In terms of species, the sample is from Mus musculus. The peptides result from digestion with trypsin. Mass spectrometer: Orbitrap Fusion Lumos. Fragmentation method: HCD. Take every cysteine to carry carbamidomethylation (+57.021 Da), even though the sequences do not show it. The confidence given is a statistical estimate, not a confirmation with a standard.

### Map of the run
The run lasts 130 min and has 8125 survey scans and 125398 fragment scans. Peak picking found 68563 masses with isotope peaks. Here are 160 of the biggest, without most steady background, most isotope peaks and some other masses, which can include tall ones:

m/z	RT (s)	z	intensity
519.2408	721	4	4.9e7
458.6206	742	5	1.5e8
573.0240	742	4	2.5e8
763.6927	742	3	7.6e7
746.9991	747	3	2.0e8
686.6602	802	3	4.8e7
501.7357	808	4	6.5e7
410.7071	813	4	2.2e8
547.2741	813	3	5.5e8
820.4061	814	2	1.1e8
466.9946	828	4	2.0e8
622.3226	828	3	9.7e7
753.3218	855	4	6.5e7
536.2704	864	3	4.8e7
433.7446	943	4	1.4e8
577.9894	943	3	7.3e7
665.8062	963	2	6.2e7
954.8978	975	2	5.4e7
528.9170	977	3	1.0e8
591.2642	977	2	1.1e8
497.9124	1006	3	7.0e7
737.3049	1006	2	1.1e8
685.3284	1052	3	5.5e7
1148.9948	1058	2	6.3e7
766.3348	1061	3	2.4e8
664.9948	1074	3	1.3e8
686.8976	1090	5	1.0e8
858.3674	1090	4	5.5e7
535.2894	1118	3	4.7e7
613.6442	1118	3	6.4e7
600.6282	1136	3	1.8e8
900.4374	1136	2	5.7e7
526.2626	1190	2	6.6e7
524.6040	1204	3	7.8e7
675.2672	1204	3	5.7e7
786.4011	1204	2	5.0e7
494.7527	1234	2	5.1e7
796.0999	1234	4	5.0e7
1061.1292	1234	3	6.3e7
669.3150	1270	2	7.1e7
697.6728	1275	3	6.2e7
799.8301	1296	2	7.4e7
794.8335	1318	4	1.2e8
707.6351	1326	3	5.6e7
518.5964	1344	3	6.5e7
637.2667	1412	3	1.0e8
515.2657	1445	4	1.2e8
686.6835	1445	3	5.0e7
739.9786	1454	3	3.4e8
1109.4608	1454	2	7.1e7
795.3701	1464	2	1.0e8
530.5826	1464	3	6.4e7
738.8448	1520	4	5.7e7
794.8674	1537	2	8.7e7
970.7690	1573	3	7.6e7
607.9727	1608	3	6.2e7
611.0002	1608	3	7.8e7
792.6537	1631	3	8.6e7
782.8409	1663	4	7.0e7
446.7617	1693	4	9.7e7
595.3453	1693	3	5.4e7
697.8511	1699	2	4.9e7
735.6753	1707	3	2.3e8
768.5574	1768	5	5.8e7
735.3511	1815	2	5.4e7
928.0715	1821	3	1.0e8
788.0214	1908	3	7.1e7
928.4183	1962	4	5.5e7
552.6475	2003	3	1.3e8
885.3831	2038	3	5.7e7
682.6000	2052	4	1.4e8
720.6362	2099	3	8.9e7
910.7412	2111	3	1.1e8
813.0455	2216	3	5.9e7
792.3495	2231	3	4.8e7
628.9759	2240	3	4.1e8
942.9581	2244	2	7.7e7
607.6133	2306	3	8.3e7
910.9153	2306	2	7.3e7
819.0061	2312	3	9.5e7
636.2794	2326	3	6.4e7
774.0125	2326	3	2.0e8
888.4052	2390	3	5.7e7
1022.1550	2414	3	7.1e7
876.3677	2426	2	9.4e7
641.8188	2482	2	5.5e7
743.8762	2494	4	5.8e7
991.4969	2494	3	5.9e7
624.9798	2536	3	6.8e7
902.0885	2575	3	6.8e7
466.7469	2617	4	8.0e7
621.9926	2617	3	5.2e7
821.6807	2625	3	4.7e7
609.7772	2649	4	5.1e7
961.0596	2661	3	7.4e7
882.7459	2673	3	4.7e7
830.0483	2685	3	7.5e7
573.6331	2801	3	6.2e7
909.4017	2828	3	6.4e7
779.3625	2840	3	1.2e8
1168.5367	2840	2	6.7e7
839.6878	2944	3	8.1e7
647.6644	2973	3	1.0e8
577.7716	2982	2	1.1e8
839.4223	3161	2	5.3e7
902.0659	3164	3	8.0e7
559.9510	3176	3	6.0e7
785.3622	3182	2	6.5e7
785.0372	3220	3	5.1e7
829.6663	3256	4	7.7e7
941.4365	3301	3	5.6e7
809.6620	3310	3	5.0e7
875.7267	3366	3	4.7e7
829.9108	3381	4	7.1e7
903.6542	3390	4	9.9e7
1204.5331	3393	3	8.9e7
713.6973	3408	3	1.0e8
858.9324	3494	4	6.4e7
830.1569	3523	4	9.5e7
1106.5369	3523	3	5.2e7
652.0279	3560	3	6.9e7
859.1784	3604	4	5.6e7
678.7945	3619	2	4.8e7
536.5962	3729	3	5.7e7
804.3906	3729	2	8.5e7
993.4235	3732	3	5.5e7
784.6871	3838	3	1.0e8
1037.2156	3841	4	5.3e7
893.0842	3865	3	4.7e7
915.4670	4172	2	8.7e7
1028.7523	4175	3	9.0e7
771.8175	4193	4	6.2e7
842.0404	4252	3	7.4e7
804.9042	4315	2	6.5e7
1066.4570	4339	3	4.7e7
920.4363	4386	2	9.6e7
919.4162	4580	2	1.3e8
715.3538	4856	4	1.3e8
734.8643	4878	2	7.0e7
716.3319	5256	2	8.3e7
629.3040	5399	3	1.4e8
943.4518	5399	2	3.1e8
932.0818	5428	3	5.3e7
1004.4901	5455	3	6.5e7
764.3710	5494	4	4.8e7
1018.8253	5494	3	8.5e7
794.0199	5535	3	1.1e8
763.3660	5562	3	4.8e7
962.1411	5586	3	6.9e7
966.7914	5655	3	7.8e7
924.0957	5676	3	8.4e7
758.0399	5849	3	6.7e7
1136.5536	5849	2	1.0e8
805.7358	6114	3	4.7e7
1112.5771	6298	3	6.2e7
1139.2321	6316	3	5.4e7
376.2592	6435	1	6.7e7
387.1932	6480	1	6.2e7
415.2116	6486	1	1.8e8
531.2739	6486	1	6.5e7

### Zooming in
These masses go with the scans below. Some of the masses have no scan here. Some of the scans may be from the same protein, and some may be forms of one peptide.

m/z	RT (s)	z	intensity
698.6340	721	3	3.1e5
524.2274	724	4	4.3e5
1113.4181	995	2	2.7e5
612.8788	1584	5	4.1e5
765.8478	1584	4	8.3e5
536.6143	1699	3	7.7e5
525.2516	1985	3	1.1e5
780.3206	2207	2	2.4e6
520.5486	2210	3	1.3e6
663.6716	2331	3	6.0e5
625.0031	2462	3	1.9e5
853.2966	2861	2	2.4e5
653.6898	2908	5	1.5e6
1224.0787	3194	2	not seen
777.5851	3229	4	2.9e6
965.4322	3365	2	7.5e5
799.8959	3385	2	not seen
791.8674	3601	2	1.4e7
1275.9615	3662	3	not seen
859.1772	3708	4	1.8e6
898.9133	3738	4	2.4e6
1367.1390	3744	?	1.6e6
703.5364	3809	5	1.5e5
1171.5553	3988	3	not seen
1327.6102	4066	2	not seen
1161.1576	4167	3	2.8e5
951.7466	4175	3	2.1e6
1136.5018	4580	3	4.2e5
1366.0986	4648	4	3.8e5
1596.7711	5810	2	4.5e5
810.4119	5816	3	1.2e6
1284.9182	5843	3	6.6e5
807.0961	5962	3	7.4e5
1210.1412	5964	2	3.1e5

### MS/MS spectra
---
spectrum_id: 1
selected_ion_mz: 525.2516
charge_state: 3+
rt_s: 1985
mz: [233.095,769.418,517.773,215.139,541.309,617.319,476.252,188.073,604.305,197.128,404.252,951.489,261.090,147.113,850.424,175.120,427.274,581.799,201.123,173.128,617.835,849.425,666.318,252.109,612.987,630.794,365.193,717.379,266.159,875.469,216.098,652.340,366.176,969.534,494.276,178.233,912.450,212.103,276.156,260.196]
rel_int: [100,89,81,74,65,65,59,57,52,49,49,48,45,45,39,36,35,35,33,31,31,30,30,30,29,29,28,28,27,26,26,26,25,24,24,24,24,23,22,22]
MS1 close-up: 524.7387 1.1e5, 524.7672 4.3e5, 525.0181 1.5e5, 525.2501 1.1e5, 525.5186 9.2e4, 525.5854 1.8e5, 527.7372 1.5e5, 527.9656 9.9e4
Identified fragments:
175.120 y1
604.305 y6
717.379 y7
951.489 y9
476.252 y9(2+)
630.794 y12(2+)
666.318 y13(2+)
517.773 y10-H3PO4(2+)
581.799 y12-H3PO4(2+)
617.319 y13-H3PO4(2+)
215.139 a2
Shortlist:
* EIAGAT(+79.97)PHITAAEGR | 0.99

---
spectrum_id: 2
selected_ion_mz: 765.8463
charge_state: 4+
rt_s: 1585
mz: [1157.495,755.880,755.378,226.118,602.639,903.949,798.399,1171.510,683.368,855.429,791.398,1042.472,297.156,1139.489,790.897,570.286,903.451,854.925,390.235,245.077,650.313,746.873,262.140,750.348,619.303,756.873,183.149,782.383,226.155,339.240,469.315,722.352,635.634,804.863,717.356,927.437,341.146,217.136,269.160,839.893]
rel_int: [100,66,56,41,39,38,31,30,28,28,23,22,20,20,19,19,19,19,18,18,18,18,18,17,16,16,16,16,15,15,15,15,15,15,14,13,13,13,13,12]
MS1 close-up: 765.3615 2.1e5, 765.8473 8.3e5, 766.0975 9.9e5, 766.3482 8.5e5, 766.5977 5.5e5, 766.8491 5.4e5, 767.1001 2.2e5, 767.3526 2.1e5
Identified fragments:
262.140 y2
390.235 y3
619.303 y5
750.348 y6
839.893 y15(2+)
226.155 b2
570.286 b5
683.368 b6
798.399 b7
927.437 b8
1042.472 b9
1157.495 b10
1171.510 y11-H3PO4
650.313 y12-H3PO4(2+)
755.378 y14-H3PO4(2+)
790.897 y15-H3PO4(2+)
854.925 y17-H3PO4(2+)
903.451 y18-H3PO4(2+)
226.118 b4-H2O(2+)
1139.489 b10-H2O
245.077 internal-DE
297.156 internal-PGAA
339.240 internal-PLK
341.146 internal-PDQ
755.880 y14-H3PO4(2+) iso1
791.398 y15-H3PO4(2+) iso1
855.429 y17-H3PO4(2+) iso1
903.949 y18-H3PO4(2+) iso1
Shortlist:
* KPDQTLDEDDPGAAPLKGS(+79.97)GTHMNDKDK | 0.55
* KPDQTLDEDDPGAAPLKGSGT(+79.97)HMNDKDK | 0.40
The fragments leave the site open.

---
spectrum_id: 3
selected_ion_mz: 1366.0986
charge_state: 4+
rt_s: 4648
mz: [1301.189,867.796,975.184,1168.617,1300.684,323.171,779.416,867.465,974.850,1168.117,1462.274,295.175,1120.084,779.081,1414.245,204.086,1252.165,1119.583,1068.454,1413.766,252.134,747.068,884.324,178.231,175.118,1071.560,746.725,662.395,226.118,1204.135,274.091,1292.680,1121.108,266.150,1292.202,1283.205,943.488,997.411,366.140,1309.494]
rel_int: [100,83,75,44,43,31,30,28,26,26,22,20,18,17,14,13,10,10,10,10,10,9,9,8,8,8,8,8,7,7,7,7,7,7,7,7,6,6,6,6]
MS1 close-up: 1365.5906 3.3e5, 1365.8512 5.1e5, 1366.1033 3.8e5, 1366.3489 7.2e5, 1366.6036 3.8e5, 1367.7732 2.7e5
Identified fragments: none made
Shortlist: unknown

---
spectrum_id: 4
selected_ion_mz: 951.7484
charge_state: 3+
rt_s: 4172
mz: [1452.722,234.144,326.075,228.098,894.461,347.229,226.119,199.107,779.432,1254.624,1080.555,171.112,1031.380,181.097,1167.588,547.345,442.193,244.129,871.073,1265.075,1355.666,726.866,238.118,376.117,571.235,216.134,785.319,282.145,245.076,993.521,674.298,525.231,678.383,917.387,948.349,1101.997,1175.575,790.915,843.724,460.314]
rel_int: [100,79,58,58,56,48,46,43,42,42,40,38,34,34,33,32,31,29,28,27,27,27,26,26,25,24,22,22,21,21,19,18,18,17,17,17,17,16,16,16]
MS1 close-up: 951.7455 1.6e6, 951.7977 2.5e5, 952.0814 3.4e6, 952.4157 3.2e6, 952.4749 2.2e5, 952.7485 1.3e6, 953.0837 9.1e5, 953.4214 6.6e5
Identified fragments:
234.144 y2
347.229 y3
460.314 y4
547.345 y5
678.383 y6
779.432 y7
894.461 y8
993.521 y9
1080.555 y10
1167.588 y11
1254.624 y12
1355.666 y13
1452.722 y14
726.866 y14(2+)
790.915 y15(2+)
326.075 b3
216.134 y2-H2O
228.098 b3-H3PO4
171.112 internal-PT-CO
181.097 internal-PT-H2O
199.107 internal-PT
244.129 internal-DK
245.076 internal-DE
376.117 internal-DEM
442.193 internal-PTQD
571.235 internal-PTQDE
Shortlist:
* SGT(+79.97)PTQDEMMDKPTSSSVDTMSLLSK | 0.85
* S(+79.97)GTPTQDEMMDKPTSSSVDTMSLLSK | 0.15
The fragments leave the site open.

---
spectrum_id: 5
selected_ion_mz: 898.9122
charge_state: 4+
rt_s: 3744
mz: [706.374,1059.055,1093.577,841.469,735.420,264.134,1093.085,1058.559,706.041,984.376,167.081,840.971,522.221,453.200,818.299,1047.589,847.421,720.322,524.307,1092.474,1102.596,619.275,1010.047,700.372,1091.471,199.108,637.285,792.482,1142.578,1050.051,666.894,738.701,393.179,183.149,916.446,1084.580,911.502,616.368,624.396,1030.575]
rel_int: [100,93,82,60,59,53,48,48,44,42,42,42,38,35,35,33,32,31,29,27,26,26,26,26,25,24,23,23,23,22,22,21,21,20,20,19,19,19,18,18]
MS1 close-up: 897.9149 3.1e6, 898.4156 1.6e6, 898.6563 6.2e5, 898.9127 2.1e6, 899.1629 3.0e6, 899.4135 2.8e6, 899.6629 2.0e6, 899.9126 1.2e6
Identified fragments:
624.396 y5
792.482 y7
524.307 y10(2+)
616.368 y12(2+)
666.894 y13(2+)
735.420 y14(2+)
840.971 y16(2+)
1059.055 y20(2+)
199.108 b2
818.299 b7
1030.575 y10-NH3
1010.047 y20-H3PO4(2+)
1142.578 y22-NH3(2+)
720.322 b7-H3PO4
984.376 b9-H3PO4
453.200 internal-PPEE
841.469 y16(2+) iso1
Shortlist:
* TPS(+79.97)PPEEPS(+79.97)PLPSPTAS(+79.97)PNHTLAPASPAPVRPR | 0.40
* TPS(+79.97)PPEEPSPLPS(+79.97)PTAS(+79.97)PNHTLAPASPAPVRPR | 0.30
* TPS(+79.97)PPEEPS(+79.97)PLPSPT(+79.97)ASPNHTLAPASPAPVRPR | 0.05
* anything else | 0.25
The fragments leave the site open.

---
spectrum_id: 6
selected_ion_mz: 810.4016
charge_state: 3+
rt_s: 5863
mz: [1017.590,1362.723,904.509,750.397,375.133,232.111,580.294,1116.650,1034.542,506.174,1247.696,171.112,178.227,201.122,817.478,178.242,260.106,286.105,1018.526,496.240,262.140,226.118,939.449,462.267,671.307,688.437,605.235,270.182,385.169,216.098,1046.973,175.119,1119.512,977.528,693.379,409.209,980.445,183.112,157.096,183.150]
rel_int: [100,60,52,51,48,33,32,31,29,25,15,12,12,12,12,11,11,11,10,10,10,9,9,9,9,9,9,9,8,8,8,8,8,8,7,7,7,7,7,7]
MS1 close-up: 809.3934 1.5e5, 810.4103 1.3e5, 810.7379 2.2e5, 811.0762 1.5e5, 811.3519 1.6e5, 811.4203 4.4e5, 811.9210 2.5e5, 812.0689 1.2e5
Identified fragments:
580.294 y6
693.379 y7
750.397 y8
977.528 y10
1034.542 y11
171.112 b2
605.235 b6-H2O
270.182 internal-LVG
Shortlist:
* GLGS(+79.97)DLDSSLASLVGNLGISGTTSK | 0.40
* GLGSDLDSSLAS(+79.97)LVGNLGISGTTSK | 0.25
* GLGSDLDSS(+79.97)LASLVGNLGISGTTSK | 0.15
* GLGSDLDS(+79.97)SLASLVGNLGISGTTSK | 0.10
The fragments leave the site open.

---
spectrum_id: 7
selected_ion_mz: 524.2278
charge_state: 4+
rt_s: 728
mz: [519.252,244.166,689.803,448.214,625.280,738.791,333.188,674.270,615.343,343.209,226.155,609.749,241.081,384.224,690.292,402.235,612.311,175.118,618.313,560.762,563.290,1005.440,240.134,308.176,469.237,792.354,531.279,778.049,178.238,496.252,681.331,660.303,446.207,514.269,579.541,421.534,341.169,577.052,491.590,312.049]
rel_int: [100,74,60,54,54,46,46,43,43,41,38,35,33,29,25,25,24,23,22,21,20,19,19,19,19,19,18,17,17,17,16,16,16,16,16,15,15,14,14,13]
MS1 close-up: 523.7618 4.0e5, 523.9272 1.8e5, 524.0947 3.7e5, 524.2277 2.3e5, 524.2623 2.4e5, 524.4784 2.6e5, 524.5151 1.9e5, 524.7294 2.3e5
Identified fragments:
175.118 y1
333.188 y3
448.214 y4
519.252 y5
1005.440 y9
609.749 b10(2+)
674.270 b11(2+)
738.791 b12(2+)
240.134 b2-NH3
560.762 b10-H3PO4(2+)
625.280 b11-H3PO4(2+)
689.803 b12-H3PO4(2+)
Shortlist:
* KQHRES(+79.97)GEGEEEVADSAR | 0.90

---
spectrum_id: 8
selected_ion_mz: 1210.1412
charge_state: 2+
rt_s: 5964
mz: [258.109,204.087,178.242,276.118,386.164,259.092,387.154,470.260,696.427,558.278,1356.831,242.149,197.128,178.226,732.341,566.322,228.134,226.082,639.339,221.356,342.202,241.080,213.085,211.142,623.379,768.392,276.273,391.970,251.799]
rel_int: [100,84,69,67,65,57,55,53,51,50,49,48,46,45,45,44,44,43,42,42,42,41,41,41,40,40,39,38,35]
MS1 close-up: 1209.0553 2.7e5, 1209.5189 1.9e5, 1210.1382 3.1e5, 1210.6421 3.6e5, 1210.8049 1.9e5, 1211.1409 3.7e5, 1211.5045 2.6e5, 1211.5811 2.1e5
Identified fragments:
276.118 y2
242.149 b2
470.260 b4
696.427 b6
258.109 y2-H2O
259.092 y2-NH3
386.164 y3-H2O
387.154 y3-NH3
566.322 b5-NH3
228.134 internal-QV
342.202 internal-IVE
Shortlist:
* QIVEILTAYASAVGIGTTQVQQE | 0.60
* anything else | 0.40

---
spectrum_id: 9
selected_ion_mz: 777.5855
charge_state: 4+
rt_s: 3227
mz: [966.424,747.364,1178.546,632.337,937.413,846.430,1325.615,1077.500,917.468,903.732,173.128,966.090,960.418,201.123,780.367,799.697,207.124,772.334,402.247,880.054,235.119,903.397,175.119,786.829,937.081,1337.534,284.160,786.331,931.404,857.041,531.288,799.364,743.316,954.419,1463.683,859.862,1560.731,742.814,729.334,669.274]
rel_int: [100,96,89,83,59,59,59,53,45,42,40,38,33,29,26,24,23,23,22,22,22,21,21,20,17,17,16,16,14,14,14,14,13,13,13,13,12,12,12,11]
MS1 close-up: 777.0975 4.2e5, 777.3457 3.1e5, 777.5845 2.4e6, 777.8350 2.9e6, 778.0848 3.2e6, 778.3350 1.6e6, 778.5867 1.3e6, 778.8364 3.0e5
Identified fragments:
175.119 y1
402.247 y3
531.288 y4
632.337 y5
747.364 y6
846.430 y7
917.468 y8
1077.500 y9
1178.546 y10
1325.615 y11
780.367 y13(2+)
799.364 y19(3+)
201.123 b2
284.160 b3-H2O
173.128 a2
207.124 internal-PH-CO
235.119 internal-PH
799.697 y19(3+) iso1
Shortlist:
* ISTAS(+79.97)GDGRHYCYPHFTCAVDTENIR | 0.40
* IST(+79.97)ASGDGRHYCYPHFTCAVDTENIR | 0.35
* ISTASGDGRHY(+79.97)CYPHFTCAVDTENIR | 0.10
* ISTASGDGRHYCY(+79.97)PHFTCAVDTENIR | 0.05
The fragments leave the site open.

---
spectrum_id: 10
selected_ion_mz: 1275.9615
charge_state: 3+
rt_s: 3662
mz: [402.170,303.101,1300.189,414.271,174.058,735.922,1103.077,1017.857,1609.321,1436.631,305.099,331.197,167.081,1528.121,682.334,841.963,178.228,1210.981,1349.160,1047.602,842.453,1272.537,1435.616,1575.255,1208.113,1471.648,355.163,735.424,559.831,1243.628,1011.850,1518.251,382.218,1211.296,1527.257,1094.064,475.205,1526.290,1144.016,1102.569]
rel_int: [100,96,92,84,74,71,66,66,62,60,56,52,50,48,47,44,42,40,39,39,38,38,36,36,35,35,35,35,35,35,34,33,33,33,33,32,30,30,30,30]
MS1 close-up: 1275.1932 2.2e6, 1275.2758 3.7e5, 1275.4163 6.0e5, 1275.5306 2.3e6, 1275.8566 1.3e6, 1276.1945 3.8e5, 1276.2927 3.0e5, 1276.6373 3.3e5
Identified fragments:
1047.602 y10
559.831 y11(2+)
735.424 y14(2+)
1208.113 y23(2+)
414.271 b4
1102.569 y22-H3PO4(2+)
1103.077 y22-H3PO4(2+) iso1
Shortlist:
* IAKTPS(+79.97)PPEEPSPLPS(+79.97)PTASPN(+0.98)HTLAPASPAPVRPR | 0.15
* IAKTPS(+79.97)PPEEPSPLPS(+79.97)PTASPNHTLAPASPAPVRPR isolated at M+1 | 0.10
* IAKTPS(+79.97)PPEEPSPLPSPTAS(+79.97)PNHTLAPASPAPVRPR isolated at M+1 | 0.10
* IAKTPSPPEEPS(+79.97)PLPS(+79.97)PTASPNHTLAPASPAPVRPR isolated at M+1 | 0.05
* anything else | 0.60

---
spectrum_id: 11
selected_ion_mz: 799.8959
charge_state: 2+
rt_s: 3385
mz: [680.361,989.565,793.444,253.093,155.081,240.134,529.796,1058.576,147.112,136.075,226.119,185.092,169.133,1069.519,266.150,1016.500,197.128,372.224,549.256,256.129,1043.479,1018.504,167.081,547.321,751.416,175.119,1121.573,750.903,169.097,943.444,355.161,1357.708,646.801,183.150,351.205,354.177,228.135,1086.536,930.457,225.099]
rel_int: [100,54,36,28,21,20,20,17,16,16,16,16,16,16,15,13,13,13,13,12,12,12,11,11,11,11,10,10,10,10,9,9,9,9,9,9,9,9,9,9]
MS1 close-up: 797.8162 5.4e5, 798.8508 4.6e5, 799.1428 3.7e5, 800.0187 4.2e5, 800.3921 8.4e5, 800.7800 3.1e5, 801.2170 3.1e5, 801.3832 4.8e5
Identified fragments:
147.112 y1
680.361 y6
793.444 y7
989.565 y9
529.796 y10-H3PO4(2+)
240.134 b3-H2O
750.903 prec-H3PO4(2+)
167.081 internal-PS-H2O
169.133 internal-PV-CO
185.092 internal-PS
197.128 internal-PV
Shortlist:
* ASVGQS(+79.97)PVLPSTTFK | 0.90

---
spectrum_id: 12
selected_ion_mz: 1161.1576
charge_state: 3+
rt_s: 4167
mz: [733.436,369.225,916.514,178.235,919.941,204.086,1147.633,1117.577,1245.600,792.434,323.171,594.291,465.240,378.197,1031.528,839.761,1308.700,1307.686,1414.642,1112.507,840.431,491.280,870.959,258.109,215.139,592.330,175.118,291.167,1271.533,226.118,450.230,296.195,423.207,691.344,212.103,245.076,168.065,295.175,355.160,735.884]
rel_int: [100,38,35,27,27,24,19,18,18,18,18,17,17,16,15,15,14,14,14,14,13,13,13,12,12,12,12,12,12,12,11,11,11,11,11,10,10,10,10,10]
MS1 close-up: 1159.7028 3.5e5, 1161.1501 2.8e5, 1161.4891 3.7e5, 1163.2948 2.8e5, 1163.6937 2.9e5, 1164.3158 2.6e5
Identified fragments:
291.167 y3
378.197 y4
491.280 y5
592.330 y6
916.514 y9
1031.528 y10
258.109 b3-H3PO4
Shortlist:
* S(+79.97)TSENKEEDMLSGTEADAGCGLSDPNLTLSSGK isolated at M+1 | 0.15
* STSENKEEDMLSGTEADAGCGLS(+79.97)DPNLTLSSGK isolated at M+1 | 0.15
* STS(+79.97)ENKEEDMLSGTEADAGCGLSDPNLTLSSGK isolated at M+1 | 0.10
* STSENKEEDMLS(+79.97)GTEADAGCGLSDPNLTLSSGK isolated at M+1 | 0.05
* anything else | 0.55
The fragments leave the site open.

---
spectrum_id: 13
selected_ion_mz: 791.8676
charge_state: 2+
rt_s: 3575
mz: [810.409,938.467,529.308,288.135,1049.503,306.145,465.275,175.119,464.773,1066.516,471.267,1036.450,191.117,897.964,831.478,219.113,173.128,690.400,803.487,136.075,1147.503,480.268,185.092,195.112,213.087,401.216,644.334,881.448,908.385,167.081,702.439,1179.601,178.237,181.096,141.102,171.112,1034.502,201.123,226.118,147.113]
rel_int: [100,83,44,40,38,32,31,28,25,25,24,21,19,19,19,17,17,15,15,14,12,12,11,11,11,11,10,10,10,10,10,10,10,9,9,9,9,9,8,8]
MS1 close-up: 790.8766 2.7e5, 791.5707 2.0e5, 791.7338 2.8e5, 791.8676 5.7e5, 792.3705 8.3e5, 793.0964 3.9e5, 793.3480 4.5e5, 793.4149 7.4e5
Identified fragments:
175.119 y1
529.308 y5
644.334 y6
908.385 y8
1036.450 y10
219.113 b2
306.145 b3
810.409 y8-H3PO4
881.448 y9-H3PO4
938.467 y10-H3PO4
1066.516 y11-H3PO4
1179.601 y12-H3PO4
288.135 b3-H2O
401.216 b4-H2O
191.117 a2
173.128 internal-SI-CO
201.123 internal-SI
226.118 internal-GAP
Shortlist:
* AFSIQGAPS(+79.97)DSGPLR | 0.99

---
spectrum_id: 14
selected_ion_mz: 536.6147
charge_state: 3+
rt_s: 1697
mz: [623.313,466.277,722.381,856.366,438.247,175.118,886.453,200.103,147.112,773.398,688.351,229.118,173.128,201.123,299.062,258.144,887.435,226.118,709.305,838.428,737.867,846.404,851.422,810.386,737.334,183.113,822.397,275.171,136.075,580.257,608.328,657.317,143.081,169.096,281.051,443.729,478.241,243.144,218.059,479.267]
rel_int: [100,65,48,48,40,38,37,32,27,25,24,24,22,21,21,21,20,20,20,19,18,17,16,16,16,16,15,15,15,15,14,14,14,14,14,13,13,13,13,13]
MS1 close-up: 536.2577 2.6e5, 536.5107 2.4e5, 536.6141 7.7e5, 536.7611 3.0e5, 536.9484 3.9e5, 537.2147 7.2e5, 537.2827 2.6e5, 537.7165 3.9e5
Identified fragments:
147.112 y1
275.171 y2
623.313 y5
722.381 y6
851.422 y7
886.453 b7
443.729 b7(2+)
258.144 y2-NH3
Shortlist:
* KKELEEEVSNFQK | 0.90

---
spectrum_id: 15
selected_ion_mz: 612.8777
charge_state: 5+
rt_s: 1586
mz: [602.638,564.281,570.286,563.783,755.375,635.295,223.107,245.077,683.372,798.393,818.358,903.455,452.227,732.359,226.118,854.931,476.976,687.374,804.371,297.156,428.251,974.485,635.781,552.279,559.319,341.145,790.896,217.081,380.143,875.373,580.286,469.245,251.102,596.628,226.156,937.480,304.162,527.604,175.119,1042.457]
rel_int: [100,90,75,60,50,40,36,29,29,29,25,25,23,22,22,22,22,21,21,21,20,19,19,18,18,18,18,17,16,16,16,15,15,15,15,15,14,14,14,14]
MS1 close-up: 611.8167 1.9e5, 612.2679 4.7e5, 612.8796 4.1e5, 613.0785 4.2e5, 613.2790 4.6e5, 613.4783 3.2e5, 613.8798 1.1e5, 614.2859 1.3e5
Identified fragments:
804.371 y14(2+)
635.295 y18(3+)
226.156 b2
469.245 b4
570.286 b5
683.372 b6
798.393 b7
1042.457 b9
755.375 y14-H3PO4(2+)
790.896 y15-H3PO4(2+)
854.931 y17-H3PO4(2+)
903.455 y18-H3PO4(2+)
226.118 b4-H2O(2+)
552.279 b5-H2O
297.156 internal-PGAA
341.145 internal-PDQ
Shortlist:
* KPDQTLDEDDPGAAPLKGSGT(+79.97)HMNDKDK | 0.50
* KPDQTLDEDDPGAAPLKGS(+79.97)GTHMNDKDK | 0.35
The fragments leave the site open.

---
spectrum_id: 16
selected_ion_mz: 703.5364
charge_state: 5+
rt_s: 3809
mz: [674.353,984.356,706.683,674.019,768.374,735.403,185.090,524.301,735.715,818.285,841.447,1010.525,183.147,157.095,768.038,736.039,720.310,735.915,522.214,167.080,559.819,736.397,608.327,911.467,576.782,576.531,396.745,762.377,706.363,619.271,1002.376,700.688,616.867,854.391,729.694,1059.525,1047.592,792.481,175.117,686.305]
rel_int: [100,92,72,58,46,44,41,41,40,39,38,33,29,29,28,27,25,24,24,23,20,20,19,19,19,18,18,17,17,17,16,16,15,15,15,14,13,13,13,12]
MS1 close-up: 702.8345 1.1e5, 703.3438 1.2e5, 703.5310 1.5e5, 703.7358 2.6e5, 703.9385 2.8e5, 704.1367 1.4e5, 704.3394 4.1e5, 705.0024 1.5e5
Identified fragments:
175.117 y1
792.481 y7
396.745 y7(2+)
1047.592 y10
524.301 y10(2+)
559.819 y11(2+)
735.403 y14(2+)
841.447 y16(2+)
1059.525 y20(2+)
706.683 y20(3+)
768.038 y22(3+)
818.285 b7
1002.376 b9
911.467 y18-H2O(2+)
1010.525 y20-H3PO4(2+)
720.310 b7-H3PO4
984.356 b9-H2O
157.095 internal-PS-CO
167.080 internal-PS-H2O
185.090 internal-PS
768.374 y22(3+) iso1
Shortlist:
* T(+79.97)PSPPEEPSPLPSPT(+79.97)ASPN(+0.98)HTLAPASPAPVRPR | 0.70
* anything else | 0.30

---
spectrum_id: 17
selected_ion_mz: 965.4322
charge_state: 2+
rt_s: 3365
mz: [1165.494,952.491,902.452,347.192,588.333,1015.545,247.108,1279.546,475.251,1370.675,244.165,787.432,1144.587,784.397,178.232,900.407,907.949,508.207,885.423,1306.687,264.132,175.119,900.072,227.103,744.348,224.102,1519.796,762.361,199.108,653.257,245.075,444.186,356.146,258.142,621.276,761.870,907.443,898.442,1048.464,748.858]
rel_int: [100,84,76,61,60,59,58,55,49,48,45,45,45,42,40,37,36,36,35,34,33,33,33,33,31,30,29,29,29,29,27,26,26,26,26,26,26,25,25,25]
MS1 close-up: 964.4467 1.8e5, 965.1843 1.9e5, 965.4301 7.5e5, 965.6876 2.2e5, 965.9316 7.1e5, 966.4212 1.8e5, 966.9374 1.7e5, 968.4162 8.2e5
Identified fragments:
347.192 y3
475.251 y4
588.333 y5
787.432 y7
902.452 y8
1015.545 y9
1144.587 y10
1370.675 y12
258.142 y2-H2O
885.423 y8-NH3
264.132 a2
356.146 internal-PEE
Shortlist:
* QYTS(+79.97)PEEIDAQLQAEK | 0.60
* QY(+79.97)TSPEEIDAQLQAEK | 0.25
* QYT(+79.97)SPEEIDAQLQAEK | 0.15
The fragments leave the site open.

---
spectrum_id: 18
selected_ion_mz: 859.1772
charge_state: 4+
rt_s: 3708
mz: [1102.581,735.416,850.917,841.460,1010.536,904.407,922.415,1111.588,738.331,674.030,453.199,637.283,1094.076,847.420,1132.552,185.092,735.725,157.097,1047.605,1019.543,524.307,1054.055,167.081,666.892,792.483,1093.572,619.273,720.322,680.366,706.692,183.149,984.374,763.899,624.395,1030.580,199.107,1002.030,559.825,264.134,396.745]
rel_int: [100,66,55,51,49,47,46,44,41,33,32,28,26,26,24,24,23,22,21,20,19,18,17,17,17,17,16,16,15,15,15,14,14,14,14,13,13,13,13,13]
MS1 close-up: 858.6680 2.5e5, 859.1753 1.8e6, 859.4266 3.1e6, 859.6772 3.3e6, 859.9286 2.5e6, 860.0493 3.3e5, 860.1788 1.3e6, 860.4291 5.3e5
Identified fragments:
624.395 y5
792.483 y7
396.745 y7(2+)
1047.605 y10
524.307 y10(2+)
559.825 y11(2+)
666.892 y13(2+)
735.416 y14(2+)
841.460 y16(2+)
706.692 y20(3+)
199.107 b2
738.331 b7
922.415 b9
1132.552 b11
1030.580 y10-NH3
1010.536 y20-H3PO4(2+)
1054.055 y21-H3PO4(2+)
1102.581 y22-H3PO4(2+)
720.322 b7-H2O
904.407 b9-H2O
157.097 internal-PS-CO
167.081 internal-PS-H2O
185.092 internal-PS
453.199 internal-PPEE
637.283 internal-PSPPEE
Shortlist:
* TPSPPEEPSPLPSPT(+79.97)ASPN(+0.98)HTLAPASPAPVRPR | 0.90

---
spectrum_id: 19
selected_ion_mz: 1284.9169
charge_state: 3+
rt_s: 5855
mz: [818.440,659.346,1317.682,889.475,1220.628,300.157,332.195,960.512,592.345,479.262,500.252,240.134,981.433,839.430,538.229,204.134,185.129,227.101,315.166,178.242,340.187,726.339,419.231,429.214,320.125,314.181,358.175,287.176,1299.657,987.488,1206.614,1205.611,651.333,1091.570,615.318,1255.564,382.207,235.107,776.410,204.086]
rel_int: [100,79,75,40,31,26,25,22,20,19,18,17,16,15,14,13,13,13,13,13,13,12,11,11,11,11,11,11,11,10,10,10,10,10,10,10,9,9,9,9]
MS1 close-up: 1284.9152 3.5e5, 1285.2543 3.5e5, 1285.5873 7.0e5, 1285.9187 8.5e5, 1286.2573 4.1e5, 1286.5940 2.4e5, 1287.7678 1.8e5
Identified fragments:
204.134 y2
332.195 y3
479.262 y4
240.134 y4(2+)
592.345 y5
818.440 y7
889.475 y8
960.512 y9
1220.628 y11
1317.682 y12
659.346 y12(2+)
185.129 b2
300.157 b3
981.433 b9
314.181 y3-H2O
315.166 y3-NH3
429.214 b4-H2O
227.101 internal-PE
235.107 internal-FS
320.125 internal-DFG
340.187 internal-PEL
358.175 internal-PPY
500.252 internal-PPYAA
615.318 internal-PELFQ
Shortlist:
* IADFGFSNEFTFGNKLDTFCGS(+79.97)PPYAAPELFQGK | 0.65
* IADFGFSNEFTFGNKLDT(+79.97)FCGSPPYAAPELFQGK | 0.15
* IADFGFSNEFT(+79.97)FGNKLDTFCGSPPYAAPELFQGK | 0.10
The fragments leave the site open.

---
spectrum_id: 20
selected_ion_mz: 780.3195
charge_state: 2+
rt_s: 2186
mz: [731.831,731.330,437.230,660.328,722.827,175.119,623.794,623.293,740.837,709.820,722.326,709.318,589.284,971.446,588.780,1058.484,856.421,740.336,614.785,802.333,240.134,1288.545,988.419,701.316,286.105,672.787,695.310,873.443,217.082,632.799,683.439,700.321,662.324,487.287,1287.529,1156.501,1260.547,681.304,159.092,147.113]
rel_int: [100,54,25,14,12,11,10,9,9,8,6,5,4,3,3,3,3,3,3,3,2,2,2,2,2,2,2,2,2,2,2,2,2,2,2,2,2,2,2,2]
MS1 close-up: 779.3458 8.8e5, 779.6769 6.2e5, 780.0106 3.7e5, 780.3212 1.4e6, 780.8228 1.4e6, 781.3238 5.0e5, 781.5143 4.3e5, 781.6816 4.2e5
Identified fragments:
175.119 y1
660.328 y5
873.443 y7
437.230 y7(2+)
588.780 y10(2+)
217.082 b2
856.421 y7-NH3
971.446 y8-NH3
1058.484 y9-NH3
623.293 y11-H3PO4(2+)
286.105 b3-H3PO4
802.333 b8-H3PO4
1156.501 b11-H3PO4
731.330 prec-H3PO4(2+)
159.092 W immonium
589.284 y10(2+) iso1
623.794 y11-H3PO4(2+) iso1
Shortlist:
* TDS(+79.97)TSDGRPAWMR | 0.98

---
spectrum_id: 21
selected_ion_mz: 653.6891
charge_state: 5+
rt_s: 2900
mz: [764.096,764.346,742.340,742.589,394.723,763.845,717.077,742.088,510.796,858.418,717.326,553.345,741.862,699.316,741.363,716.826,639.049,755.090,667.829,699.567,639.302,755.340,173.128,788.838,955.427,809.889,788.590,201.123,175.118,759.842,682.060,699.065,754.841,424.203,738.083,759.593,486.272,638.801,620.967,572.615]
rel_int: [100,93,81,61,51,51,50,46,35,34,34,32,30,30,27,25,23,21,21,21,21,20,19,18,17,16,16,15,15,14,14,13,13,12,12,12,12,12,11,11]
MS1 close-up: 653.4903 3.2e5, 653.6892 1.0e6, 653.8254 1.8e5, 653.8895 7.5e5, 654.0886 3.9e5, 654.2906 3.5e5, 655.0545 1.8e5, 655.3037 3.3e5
Identified fragments:
175.118 y1
394.723 y6(2+)
667.829 y11(2+)
741.363 y12(2+)
809.889 y13(2+)
858.418 y14(2+)
572.615 y14(3+)
201.123 b2
173.128 a2
741.862 y12(2+) iso1
Shortlist:
* ISTAS(+79.97)GDGRHYCYPHFTCAVDTENIRR isolated at M+1 | 0.35
* IST(+79.97)ASGDGRHYCYPHFTCAVDTENIRR isolated at M+1 | 0.25
* ISTASGDGRHY(+79.97)CYPHFTCAVDTENIRR isolated at M+1 | 0.15
* IS(+79.97)TASGDGRHYCYPHFTCAVDTENIRR isolated at M+1 | 0.05
* anything else | 0.20
The fragments leave the site open.

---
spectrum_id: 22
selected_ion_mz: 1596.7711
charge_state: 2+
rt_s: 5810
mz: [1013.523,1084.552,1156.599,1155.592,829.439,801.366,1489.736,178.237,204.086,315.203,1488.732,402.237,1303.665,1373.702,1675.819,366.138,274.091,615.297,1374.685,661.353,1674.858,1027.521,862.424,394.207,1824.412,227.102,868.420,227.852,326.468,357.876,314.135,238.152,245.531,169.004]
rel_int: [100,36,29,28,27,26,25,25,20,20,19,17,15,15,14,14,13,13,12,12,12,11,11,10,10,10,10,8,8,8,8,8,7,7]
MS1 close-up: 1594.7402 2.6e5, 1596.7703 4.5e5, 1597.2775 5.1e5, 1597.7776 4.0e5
Identified fragments:
315.203 y3
402.237 y4
661.353 y7
829.439 y9
1013.523 y11
1084.552 y12
1155.592 y13
1373.702 y15
1488.732 y16
1674.858 y18
394.207 b5-H3PO4
227.102 internal-PE
314.135 internal-PES
615.297 internal-PESSLT
1156.599 y13 iso1
1489.736 y16 iso1
Shortlist:
* GAS(+79.97)PVPESSLTADLLSVDAFAAPSPASTASPAK | 0.45
* GASPVPES(+79.97)SLTADLLSVDAFAAPSPASTASPAK | 0.15
* GASPVPESS(+79.97)LTADLLSVDAFAAPSPASTASPAK | 0.15
* GASPVPESSLT(+79.97)ADLLSVDAFAAPSPASTASPAK | 0.10
* anything else | 0.15
The fragments leave the site open.

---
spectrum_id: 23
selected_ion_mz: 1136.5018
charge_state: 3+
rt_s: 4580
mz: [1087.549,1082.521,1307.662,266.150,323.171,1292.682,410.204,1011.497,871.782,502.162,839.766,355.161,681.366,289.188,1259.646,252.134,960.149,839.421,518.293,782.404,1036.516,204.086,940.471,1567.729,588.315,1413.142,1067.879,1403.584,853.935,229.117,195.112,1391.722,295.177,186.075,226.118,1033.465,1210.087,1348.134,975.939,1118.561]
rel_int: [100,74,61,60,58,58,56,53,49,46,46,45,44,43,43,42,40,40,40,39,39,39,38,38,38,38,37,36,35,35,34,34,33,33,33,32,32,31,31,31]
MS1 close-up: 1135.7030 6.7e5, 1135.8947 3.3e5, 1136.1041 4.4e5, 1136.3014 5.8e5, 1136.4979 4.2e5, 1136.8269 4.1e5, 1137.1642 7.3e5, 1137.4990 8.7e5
Identified fragments:
289.188 y3
518.293 y6
681.366 y7
782.404 y8
1011.497 y10
1292.682 y13
1567.729 y15
1082.521 y21(2+)
1348.134 y26(2+)
229.117 b2
355.161 b4-H3PO4
Shortlist:
* LDGS(+79.97)METTSEIVDSASHDCPLATQTYGTAAAK | 0.55
* LDGSMETTSEIVDS(+79.97)ASHDCPLATQTYGTAAAK | 0.10
* LDGSMETTS(+79.97)EIVDSASHDCPLATQTYGTAAAK | 0.10
* LDGSMETTSEIVDSAS(+79.97)HDCPLATQTYGTAAAK | 0.05
* anything else | 0.20
The fragments leave the site open.

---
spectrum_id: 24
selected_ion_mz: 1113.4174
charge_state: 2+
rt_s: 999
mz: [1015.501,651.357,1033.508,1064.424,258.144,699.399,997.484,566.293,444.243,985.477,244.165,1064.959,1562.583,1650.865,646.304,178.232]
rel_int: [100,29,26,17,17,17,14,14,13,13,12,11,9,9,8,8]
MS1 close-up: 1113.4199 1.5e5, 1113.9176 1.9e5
Identified fragments:
566.293 y4
444.243 b4
646.304 b6
258.144 y2-NH3
1562.583 b14-H3PO4
1064.424 prec-H3PO4(2+)
Shortlist:
* KSLDSDES(+79.97)EDEDDDYQQK | 0.55
* anything else | 0.45

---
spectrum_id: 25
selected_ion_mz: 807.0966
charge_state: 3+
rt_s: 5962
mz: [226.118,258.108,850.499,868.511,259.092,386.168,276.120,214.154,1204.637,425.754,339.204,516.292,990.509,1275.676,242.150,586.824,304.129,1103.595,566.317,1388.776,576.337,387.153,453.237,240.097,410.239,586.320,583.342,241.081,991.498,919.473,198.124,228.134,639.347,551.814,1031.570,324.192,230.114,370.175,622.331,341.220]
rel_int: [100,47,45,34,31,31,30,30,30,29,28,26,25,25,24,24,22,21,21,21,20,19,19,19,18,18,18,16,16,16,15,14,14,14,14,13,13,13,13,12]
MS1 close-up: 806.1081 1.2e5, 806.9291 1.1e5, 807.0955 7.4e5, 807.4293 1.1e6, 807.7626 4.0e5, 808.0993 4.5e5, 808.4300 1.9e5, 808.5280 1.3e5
Identified fragments:
276.120 y2
242.150 b2
341.220 b3
583.342 b5
868.511 b8
1031.570 b9
258.108 y2-H2O
259.092 y2-NH3
386.168 y3-H2O
387.153 y3-NH3
324.192 b3-NH3
453.237 b4-NH3
566.317 b5-NH3
850.499 b8-H2O
214.154 a2
228.134 internal-QV
230.114 internal-TQ
Shortlist:
* QIVEILTAYASAVGIGTTQVQQE | 0.90

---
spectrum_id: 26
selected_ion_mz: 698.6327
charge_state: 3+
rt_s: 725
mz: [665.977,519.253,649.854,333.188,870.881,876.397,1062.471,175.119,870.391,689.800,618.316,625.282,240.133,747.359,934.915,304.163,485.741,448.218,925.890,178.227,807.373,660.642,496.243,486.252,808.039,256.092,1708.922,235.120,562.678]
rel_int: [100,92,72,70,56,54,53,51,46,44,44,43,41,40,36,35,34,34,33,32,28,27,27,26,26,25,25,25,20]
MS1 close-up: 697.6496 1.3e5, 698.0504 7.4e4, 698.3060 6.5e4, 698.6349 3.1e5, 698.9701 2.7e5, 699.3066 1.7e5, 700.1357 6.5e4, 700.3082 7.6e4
Same neutral mass as scan 7, in a different charge state and at about the same time. Recurring here: scan 7's y1, y3, y4 and y5.
Identified fragments:
175.119 y1
333.188 y3
448.218 y4
519.253 y5
618.316 y6
747.359 y7
876.397 y8
1062.471 y10
870.391 y16-H3PO4(2+)
240.133 b2-NH3
496.243 b9-H3PO4(2+)
625.282 b11-H3PO4(2+)
689.800 b12-H3PO4(2+)
665.977 prec-H3PO4(3+)
Shortlist:
* KQHRES(+79.97)GEGEEEVADSAR | 0.99

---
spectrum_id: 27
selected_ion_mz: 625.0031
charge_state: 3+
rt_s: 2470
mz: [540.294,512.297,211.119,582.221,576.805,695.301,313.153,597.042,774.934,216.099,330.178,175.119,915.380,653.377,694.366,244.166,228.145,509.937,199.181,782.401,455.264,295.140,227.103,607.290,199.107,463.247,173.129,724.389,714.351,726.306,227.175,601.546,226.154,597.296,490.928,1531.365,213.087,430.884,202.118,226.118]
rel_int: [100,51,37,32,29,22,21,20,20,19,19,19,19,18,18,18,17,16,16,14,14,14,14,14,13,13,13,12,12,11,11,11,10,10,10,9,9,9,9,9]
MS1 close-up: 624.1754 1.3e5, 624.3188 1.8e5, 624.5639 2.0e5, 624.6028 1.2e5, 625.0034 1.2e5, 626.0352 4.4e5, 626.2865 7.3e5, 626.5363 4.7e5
Identified fragments:
175.119 y1
202.118 y3(2+)
540.294 y4
653.377 y5
694.366 y11(2+)
227.175 b2
199.181 a2
Shortlist:
* LIVCLEESLYIHN(+0.98)IR | 0.70
* anything else | 0.30

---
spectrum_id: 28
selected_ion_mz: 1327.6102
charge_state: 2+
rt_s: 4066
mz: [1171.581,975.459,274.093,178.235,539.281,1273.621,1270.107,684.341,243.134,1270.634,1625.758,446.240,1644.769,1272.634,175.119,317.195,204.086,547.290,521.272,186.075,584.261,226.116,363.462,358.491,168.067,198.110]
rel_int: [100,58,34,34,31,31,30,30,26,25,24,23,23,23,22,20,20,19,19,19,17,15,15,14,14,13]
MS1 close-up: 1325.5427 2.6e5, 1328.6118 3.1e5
Identified fragments:
175.119 y1
317.195 y3
446.240 y4
547.290 y5
684.341 y6
975.459 y9
1171.581 y11
1272.634 y12
243.134 b2
1644.769 y17-NH3
539.281 b5-H3PO4
Shortlist:
* ELLNS(+79.97)LGGESSGGTTPVGSFHTEAAR | 0.25
* ELLNSLGGES(+79.97)SGGTTPVGSFHTEAAR | 0.25
* ELLNSLGGESS(+79.97)GGTTPVGSFHTEAAR | 0.25
* ELLNSLGGESSGGT(+79.97)TPVGSFHTEAAR | 0.10
* anything else | 0.15
The fragments leave the site open.

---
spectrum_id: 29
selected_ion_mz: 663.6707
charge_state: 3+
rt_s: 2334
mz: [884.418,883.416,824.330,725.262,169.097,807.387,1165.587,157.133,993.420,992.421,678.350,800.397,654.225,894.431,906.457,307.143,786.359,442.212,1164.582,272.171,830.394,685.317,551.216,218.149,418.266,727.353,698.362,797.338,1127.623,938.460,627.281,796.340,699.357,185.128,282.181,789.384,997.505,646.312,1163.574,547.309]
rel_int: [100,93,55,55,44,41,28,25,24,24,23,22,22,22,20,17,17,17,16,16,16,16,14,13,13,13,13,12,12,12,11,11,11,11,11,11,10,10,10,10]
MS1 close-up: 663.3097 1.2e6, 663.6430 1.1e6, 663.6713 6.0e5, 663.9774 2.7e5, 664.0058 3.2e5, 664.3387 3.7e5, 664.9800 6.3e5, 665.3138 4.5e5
Identified fragments:
218.149 y2
418.266 y4
547.309 y5
678.350 y6
807.387 y7
906.457 y8
1163.574 y10
646.312 y11(2+)
938.460 y16(2+)
185.128 b2
786.359 b13(2+)
789.384 y7-H2O
830.394 y14-NH3(2+)
894.431 y15-NH3(2+)
1164.582 b10-H2O
1165.587 b10-NH3
157.133 a2
Shortlist:
* LAQQEKQEQVEMESLAK | 0.99

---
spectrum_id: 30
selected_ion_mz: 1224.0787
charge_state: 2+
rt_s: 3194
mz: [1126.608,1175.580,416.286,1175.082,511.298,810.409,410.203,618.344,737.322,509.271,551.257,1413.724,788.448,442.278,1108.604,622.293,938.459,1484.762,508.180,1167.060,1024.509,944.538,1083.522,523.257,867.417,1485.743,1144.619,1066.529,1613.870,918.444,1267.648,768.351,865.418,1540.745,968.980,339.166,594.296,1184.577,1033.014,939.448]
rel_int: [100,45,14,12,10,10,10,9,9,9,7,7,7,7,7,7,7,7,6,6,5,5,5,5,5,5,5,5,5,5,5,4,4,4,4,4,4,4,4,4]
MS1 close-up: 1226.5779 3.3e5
Identified fragments:
442.278 y4
551.257 b5
622.293 b6
737.322 b7
865.418 b8
1083.522 b10
511.298 y5-H3PO4
810.409 y8-H3PO4
1066.529 y11-H3PO4
1413.724 y14-H3PO4
1484.762 y15-H3PO4
918.444 b9-H2O
594.296 a6
1175.082 prec-H3PO4(2+)
Shortlist:
* LGDQHADKAFSIQGAPSDS(+79.97)GPLR | 0.80
* LGDQHADKAFSIQGAPS(+79.97)DSGPLR | 0.10
The fragments leave the site open.

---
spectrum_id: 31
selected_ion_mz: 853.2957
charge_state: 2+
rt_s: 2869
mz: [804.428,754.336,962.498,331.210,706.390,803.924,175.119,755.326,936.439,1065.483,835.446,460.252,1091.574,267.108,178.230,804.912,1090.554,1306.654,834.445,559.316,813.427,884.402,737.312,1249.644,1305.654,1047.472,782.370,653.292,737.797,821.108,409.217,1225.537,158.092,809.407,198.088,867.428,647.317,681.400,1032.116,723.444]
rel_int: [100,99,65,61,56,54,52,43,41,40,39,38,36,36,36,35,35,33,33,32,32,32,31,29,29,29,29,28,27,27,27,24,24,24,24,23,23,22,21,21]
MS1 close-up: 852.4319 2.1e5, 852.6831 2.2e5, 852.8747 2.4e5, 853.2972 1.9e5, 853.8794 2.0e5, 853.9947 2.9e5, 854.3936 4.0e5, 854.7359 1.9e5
Identified fragments:
175.119 y1
409.217 y3
653.292 y5
754.336 y6
867.428 y7
158.092 y1-NH3
737.312 y6-NH3
936.439 y8-H3PO4
1065.483 y9-H3PO4
1225.537 y10-H3PO4
198.088 b2-H3PO4
Shortlist:
* QS(+79.97)SCES(+79.97)ITDEFSR | 0.65
* QSS(+79.97)CES(+79.97)ITDEFSR | 0.30
The fragments leave the site open.

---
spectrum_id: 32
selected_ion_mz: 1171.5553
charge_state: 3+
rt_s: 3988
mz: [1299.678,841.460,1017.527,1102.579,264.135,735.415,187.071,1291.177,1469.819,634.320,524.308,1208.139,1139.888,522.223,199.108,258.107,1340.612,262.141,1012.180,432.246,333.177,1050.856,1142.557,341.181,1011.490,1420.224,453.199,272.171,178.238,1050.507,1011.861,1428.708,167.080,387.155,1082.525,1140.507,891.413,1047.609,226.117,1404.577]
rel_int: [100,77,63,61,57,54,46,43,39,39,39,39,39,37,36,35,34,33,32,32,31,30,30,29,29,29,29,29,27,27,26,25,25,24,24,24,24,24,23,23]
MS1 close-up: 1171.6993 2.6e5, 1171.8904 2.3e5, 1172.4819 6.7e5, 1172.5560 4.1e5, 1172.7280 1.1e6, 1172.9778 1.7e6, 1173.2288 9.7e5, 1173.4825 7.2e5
Identified fragments:
272.171 y2
1047.609 y10
524.308 y10(2+)
1469.819 y14
735.415 y14(2+)
1299.678 y25(2+)
199.108 b2
1142.557 y22-NH3(2+)
453.199 internal-PPEE
Shortlist:
* TPS(+79.97)PPEEPSPLPS(+79.97)PTASPNHTLAPASPAPVRPR | 0.10
* TPS(+79.97)PPEEPS(+79.97)PLPSPTASPNHTLAPASPAPVRPR | 0.10
* TPS(+79.97)PPEEPSPLPSPTAS(+79.97)PNHTLAPASPAPVRPR | 0.10
* TPSPPEEPS(+79.97)PLPS(+79.97)PTASPNHTLAPASPAPVRPR | 0.05
* anything else | 0.65
The fragments leave the site open.

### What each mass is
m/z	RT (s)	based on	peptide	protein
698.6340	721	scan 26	KQHRES(+79.97)GEGEEEVADSAR	Lrrc47
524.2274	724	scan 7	KQHRES(+79.97)GEGEEEVADSAR	Lrrc47
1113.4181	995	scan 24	KSLDSDES(+79.97)EDEDDDYQQK (uncertain)	Pdap1, if the peptide is right
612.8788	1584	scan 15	KPDQTLDEDDPGAAPLKGSGT(+79.97)HMNDKDK (site uncertain)	Bsg
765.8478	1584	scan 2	KPDQTLDEDDPGAAPLKGS(+79.97)GTHMNDKDK (site uncertain)	Bsg
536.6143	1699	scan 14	KKELEEEVSNFQK	Septin11
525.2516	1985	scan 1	EIAGAT(+79.97)PHITAAEGR	Immt
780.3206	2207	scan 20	TDS(+79.97)TSDGRPAWMR	Dync1h1
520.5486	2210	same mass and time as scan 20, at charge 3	TDS(+79.97)TSDGRPAWMR	Dync1h1
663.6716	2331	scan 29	LAQQEKQEQVEMESLAK	Immt
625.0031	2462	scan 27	LIVCLEESLYIHN(+0.98)IR (uncertain)	Wipi2, if the peptide is right
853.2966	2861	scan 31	QS(+79.97)SCES(+79.97)ITDEFSR (site uncertain)	Sphkap
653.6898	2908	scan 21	ISTAS(+79.97)GDGRHYCYPHFTCAVDTENIRR isolated at M+1 (site uncertain)	Gnas
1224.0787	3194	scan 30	LGDQHADKAFSIQGAPSDS(+79.97)GPLR (site uncertain)	Amph
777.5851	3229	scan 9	ISTAS(+79.97)GDGRHYCYPHFTCAVDTENIR (site uncertain)	Gnas
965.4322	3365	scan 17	QYTS(+79.97)PEEIDAQLQAEK (site uncertain)	Pdap1
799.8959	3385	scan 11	ASVGQS(+79.97)PVLPSTTFK	Rprd2
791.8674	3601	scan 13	AFSIQGAPS(+79.97)DSGPLR	Amph
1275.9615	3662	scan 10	IAKTPS(+79.97)PPEEPSPLPS(+79.97)PTASPN(+0.98)HTLAPASPAPVRPR (only a guess)	Amph, if the peptide is right
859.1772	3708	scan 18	TPSPPEEPSPLPSPT(+79.97)ASPN(+0.98)HTLAPASPAPVRPR	Amph
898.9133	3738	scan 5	TPS(+79.97)PPEEPS(+79.97)PLPSPTAS(+79.97)PNHTLAPASPAPVRPR (only a guess)	Amph, if the peptide is right
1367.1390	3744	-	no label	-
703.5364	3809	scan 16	T(+79.97)PSPPEEPSPLPSPT(+79.97)ASPN(+0.98)HTLAPASPAPVRPR (uncertain)	Amph, if the peptide is right
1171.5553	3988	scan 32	TPS(+79.97)PPEEPSPLPS(+79.97)PTASPNHTLAPASPAPVRPR (only a guess)	Amph, if the peptide is right
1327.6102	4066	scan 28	ELLNS(+79.97)LGGESSGGTTPVGSFHTEAAR (site uncertain)	Arhgef11
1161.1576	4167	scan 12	S(+79.97)TSENKEEDMLSGTEADAGCGLSDPNLTLSSGK isolated at M+1 (only a guess)	Lrrc47, if the peptide is right
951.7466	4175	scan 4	SGT(+79.97)PTQDEMMDKPTSSSVDTMSLLSK (site uncertain)	Rprd2
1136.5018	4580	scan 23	LDGS(+79.97)METTSEIVDSASHDCPLATQTYGTAAAK (uncertain)	Wipi2, if the peptide is right
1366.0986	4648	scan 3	no label	-
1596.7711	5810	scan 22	GAS(+79.97)PVPESSLTADLLSVDAFAAPSPASTASPAK (site uncertain)	Snap91
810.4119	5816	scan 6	GLGS(+79.97)DLDSSLASLVGNLGISGTTSK (site uncertain)	Snap91
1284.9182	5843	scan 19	IADFGFSNEFTFGNKLDTFCGS(+79.97)PPYAAPELFQGK (site uncertain)	Mark2
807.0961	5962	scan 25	QIVEILTAYASAVGIGTTQVQQE	Immt
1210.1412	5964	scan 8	QIVEILTAYASAVGIGTTQVQQE (uncertain)	Immt, if the peptide is right

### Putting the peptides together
- Scans 1, 25 and 29: 3 peptides of MICOS complex subunit Mic60 (Immt, Q8CAQ8). These scans cover residues 205-221, 315-329 and 735-757 of its 757 residues. Scan 8 may belong here too.
- Scans 4 and 11: 2 peptides of Regulation of nuclear pre-mRNA domain-containing protein 2 (Rprd2, Q6NXI6). These scans cover residues 628-642 and 749-774 of its 1469 residues.
- Scans 6 and 22: 2 peptides of Clathrin coat assembly protein AP180 (Snap91, Q61548). These scans cover residues 598-630 and 750-774 of its 901 residues.
- Scans 9 and 21: 2 peptides of Guanine nucleotide-binding protein G(s) subunit alpha isoforms XLas (Gnas, Q6R0H7). These scans cover residues 1087-1113 of its 1133 residues.
- Scans 13, 18 and 30: 3 peptides of Amphiphysin (Amph, Q7TQF7). These scans cover residues 234-256 and 260-292 of its 686 residues. Scans 5, 10, 16 and 32 may belong here too.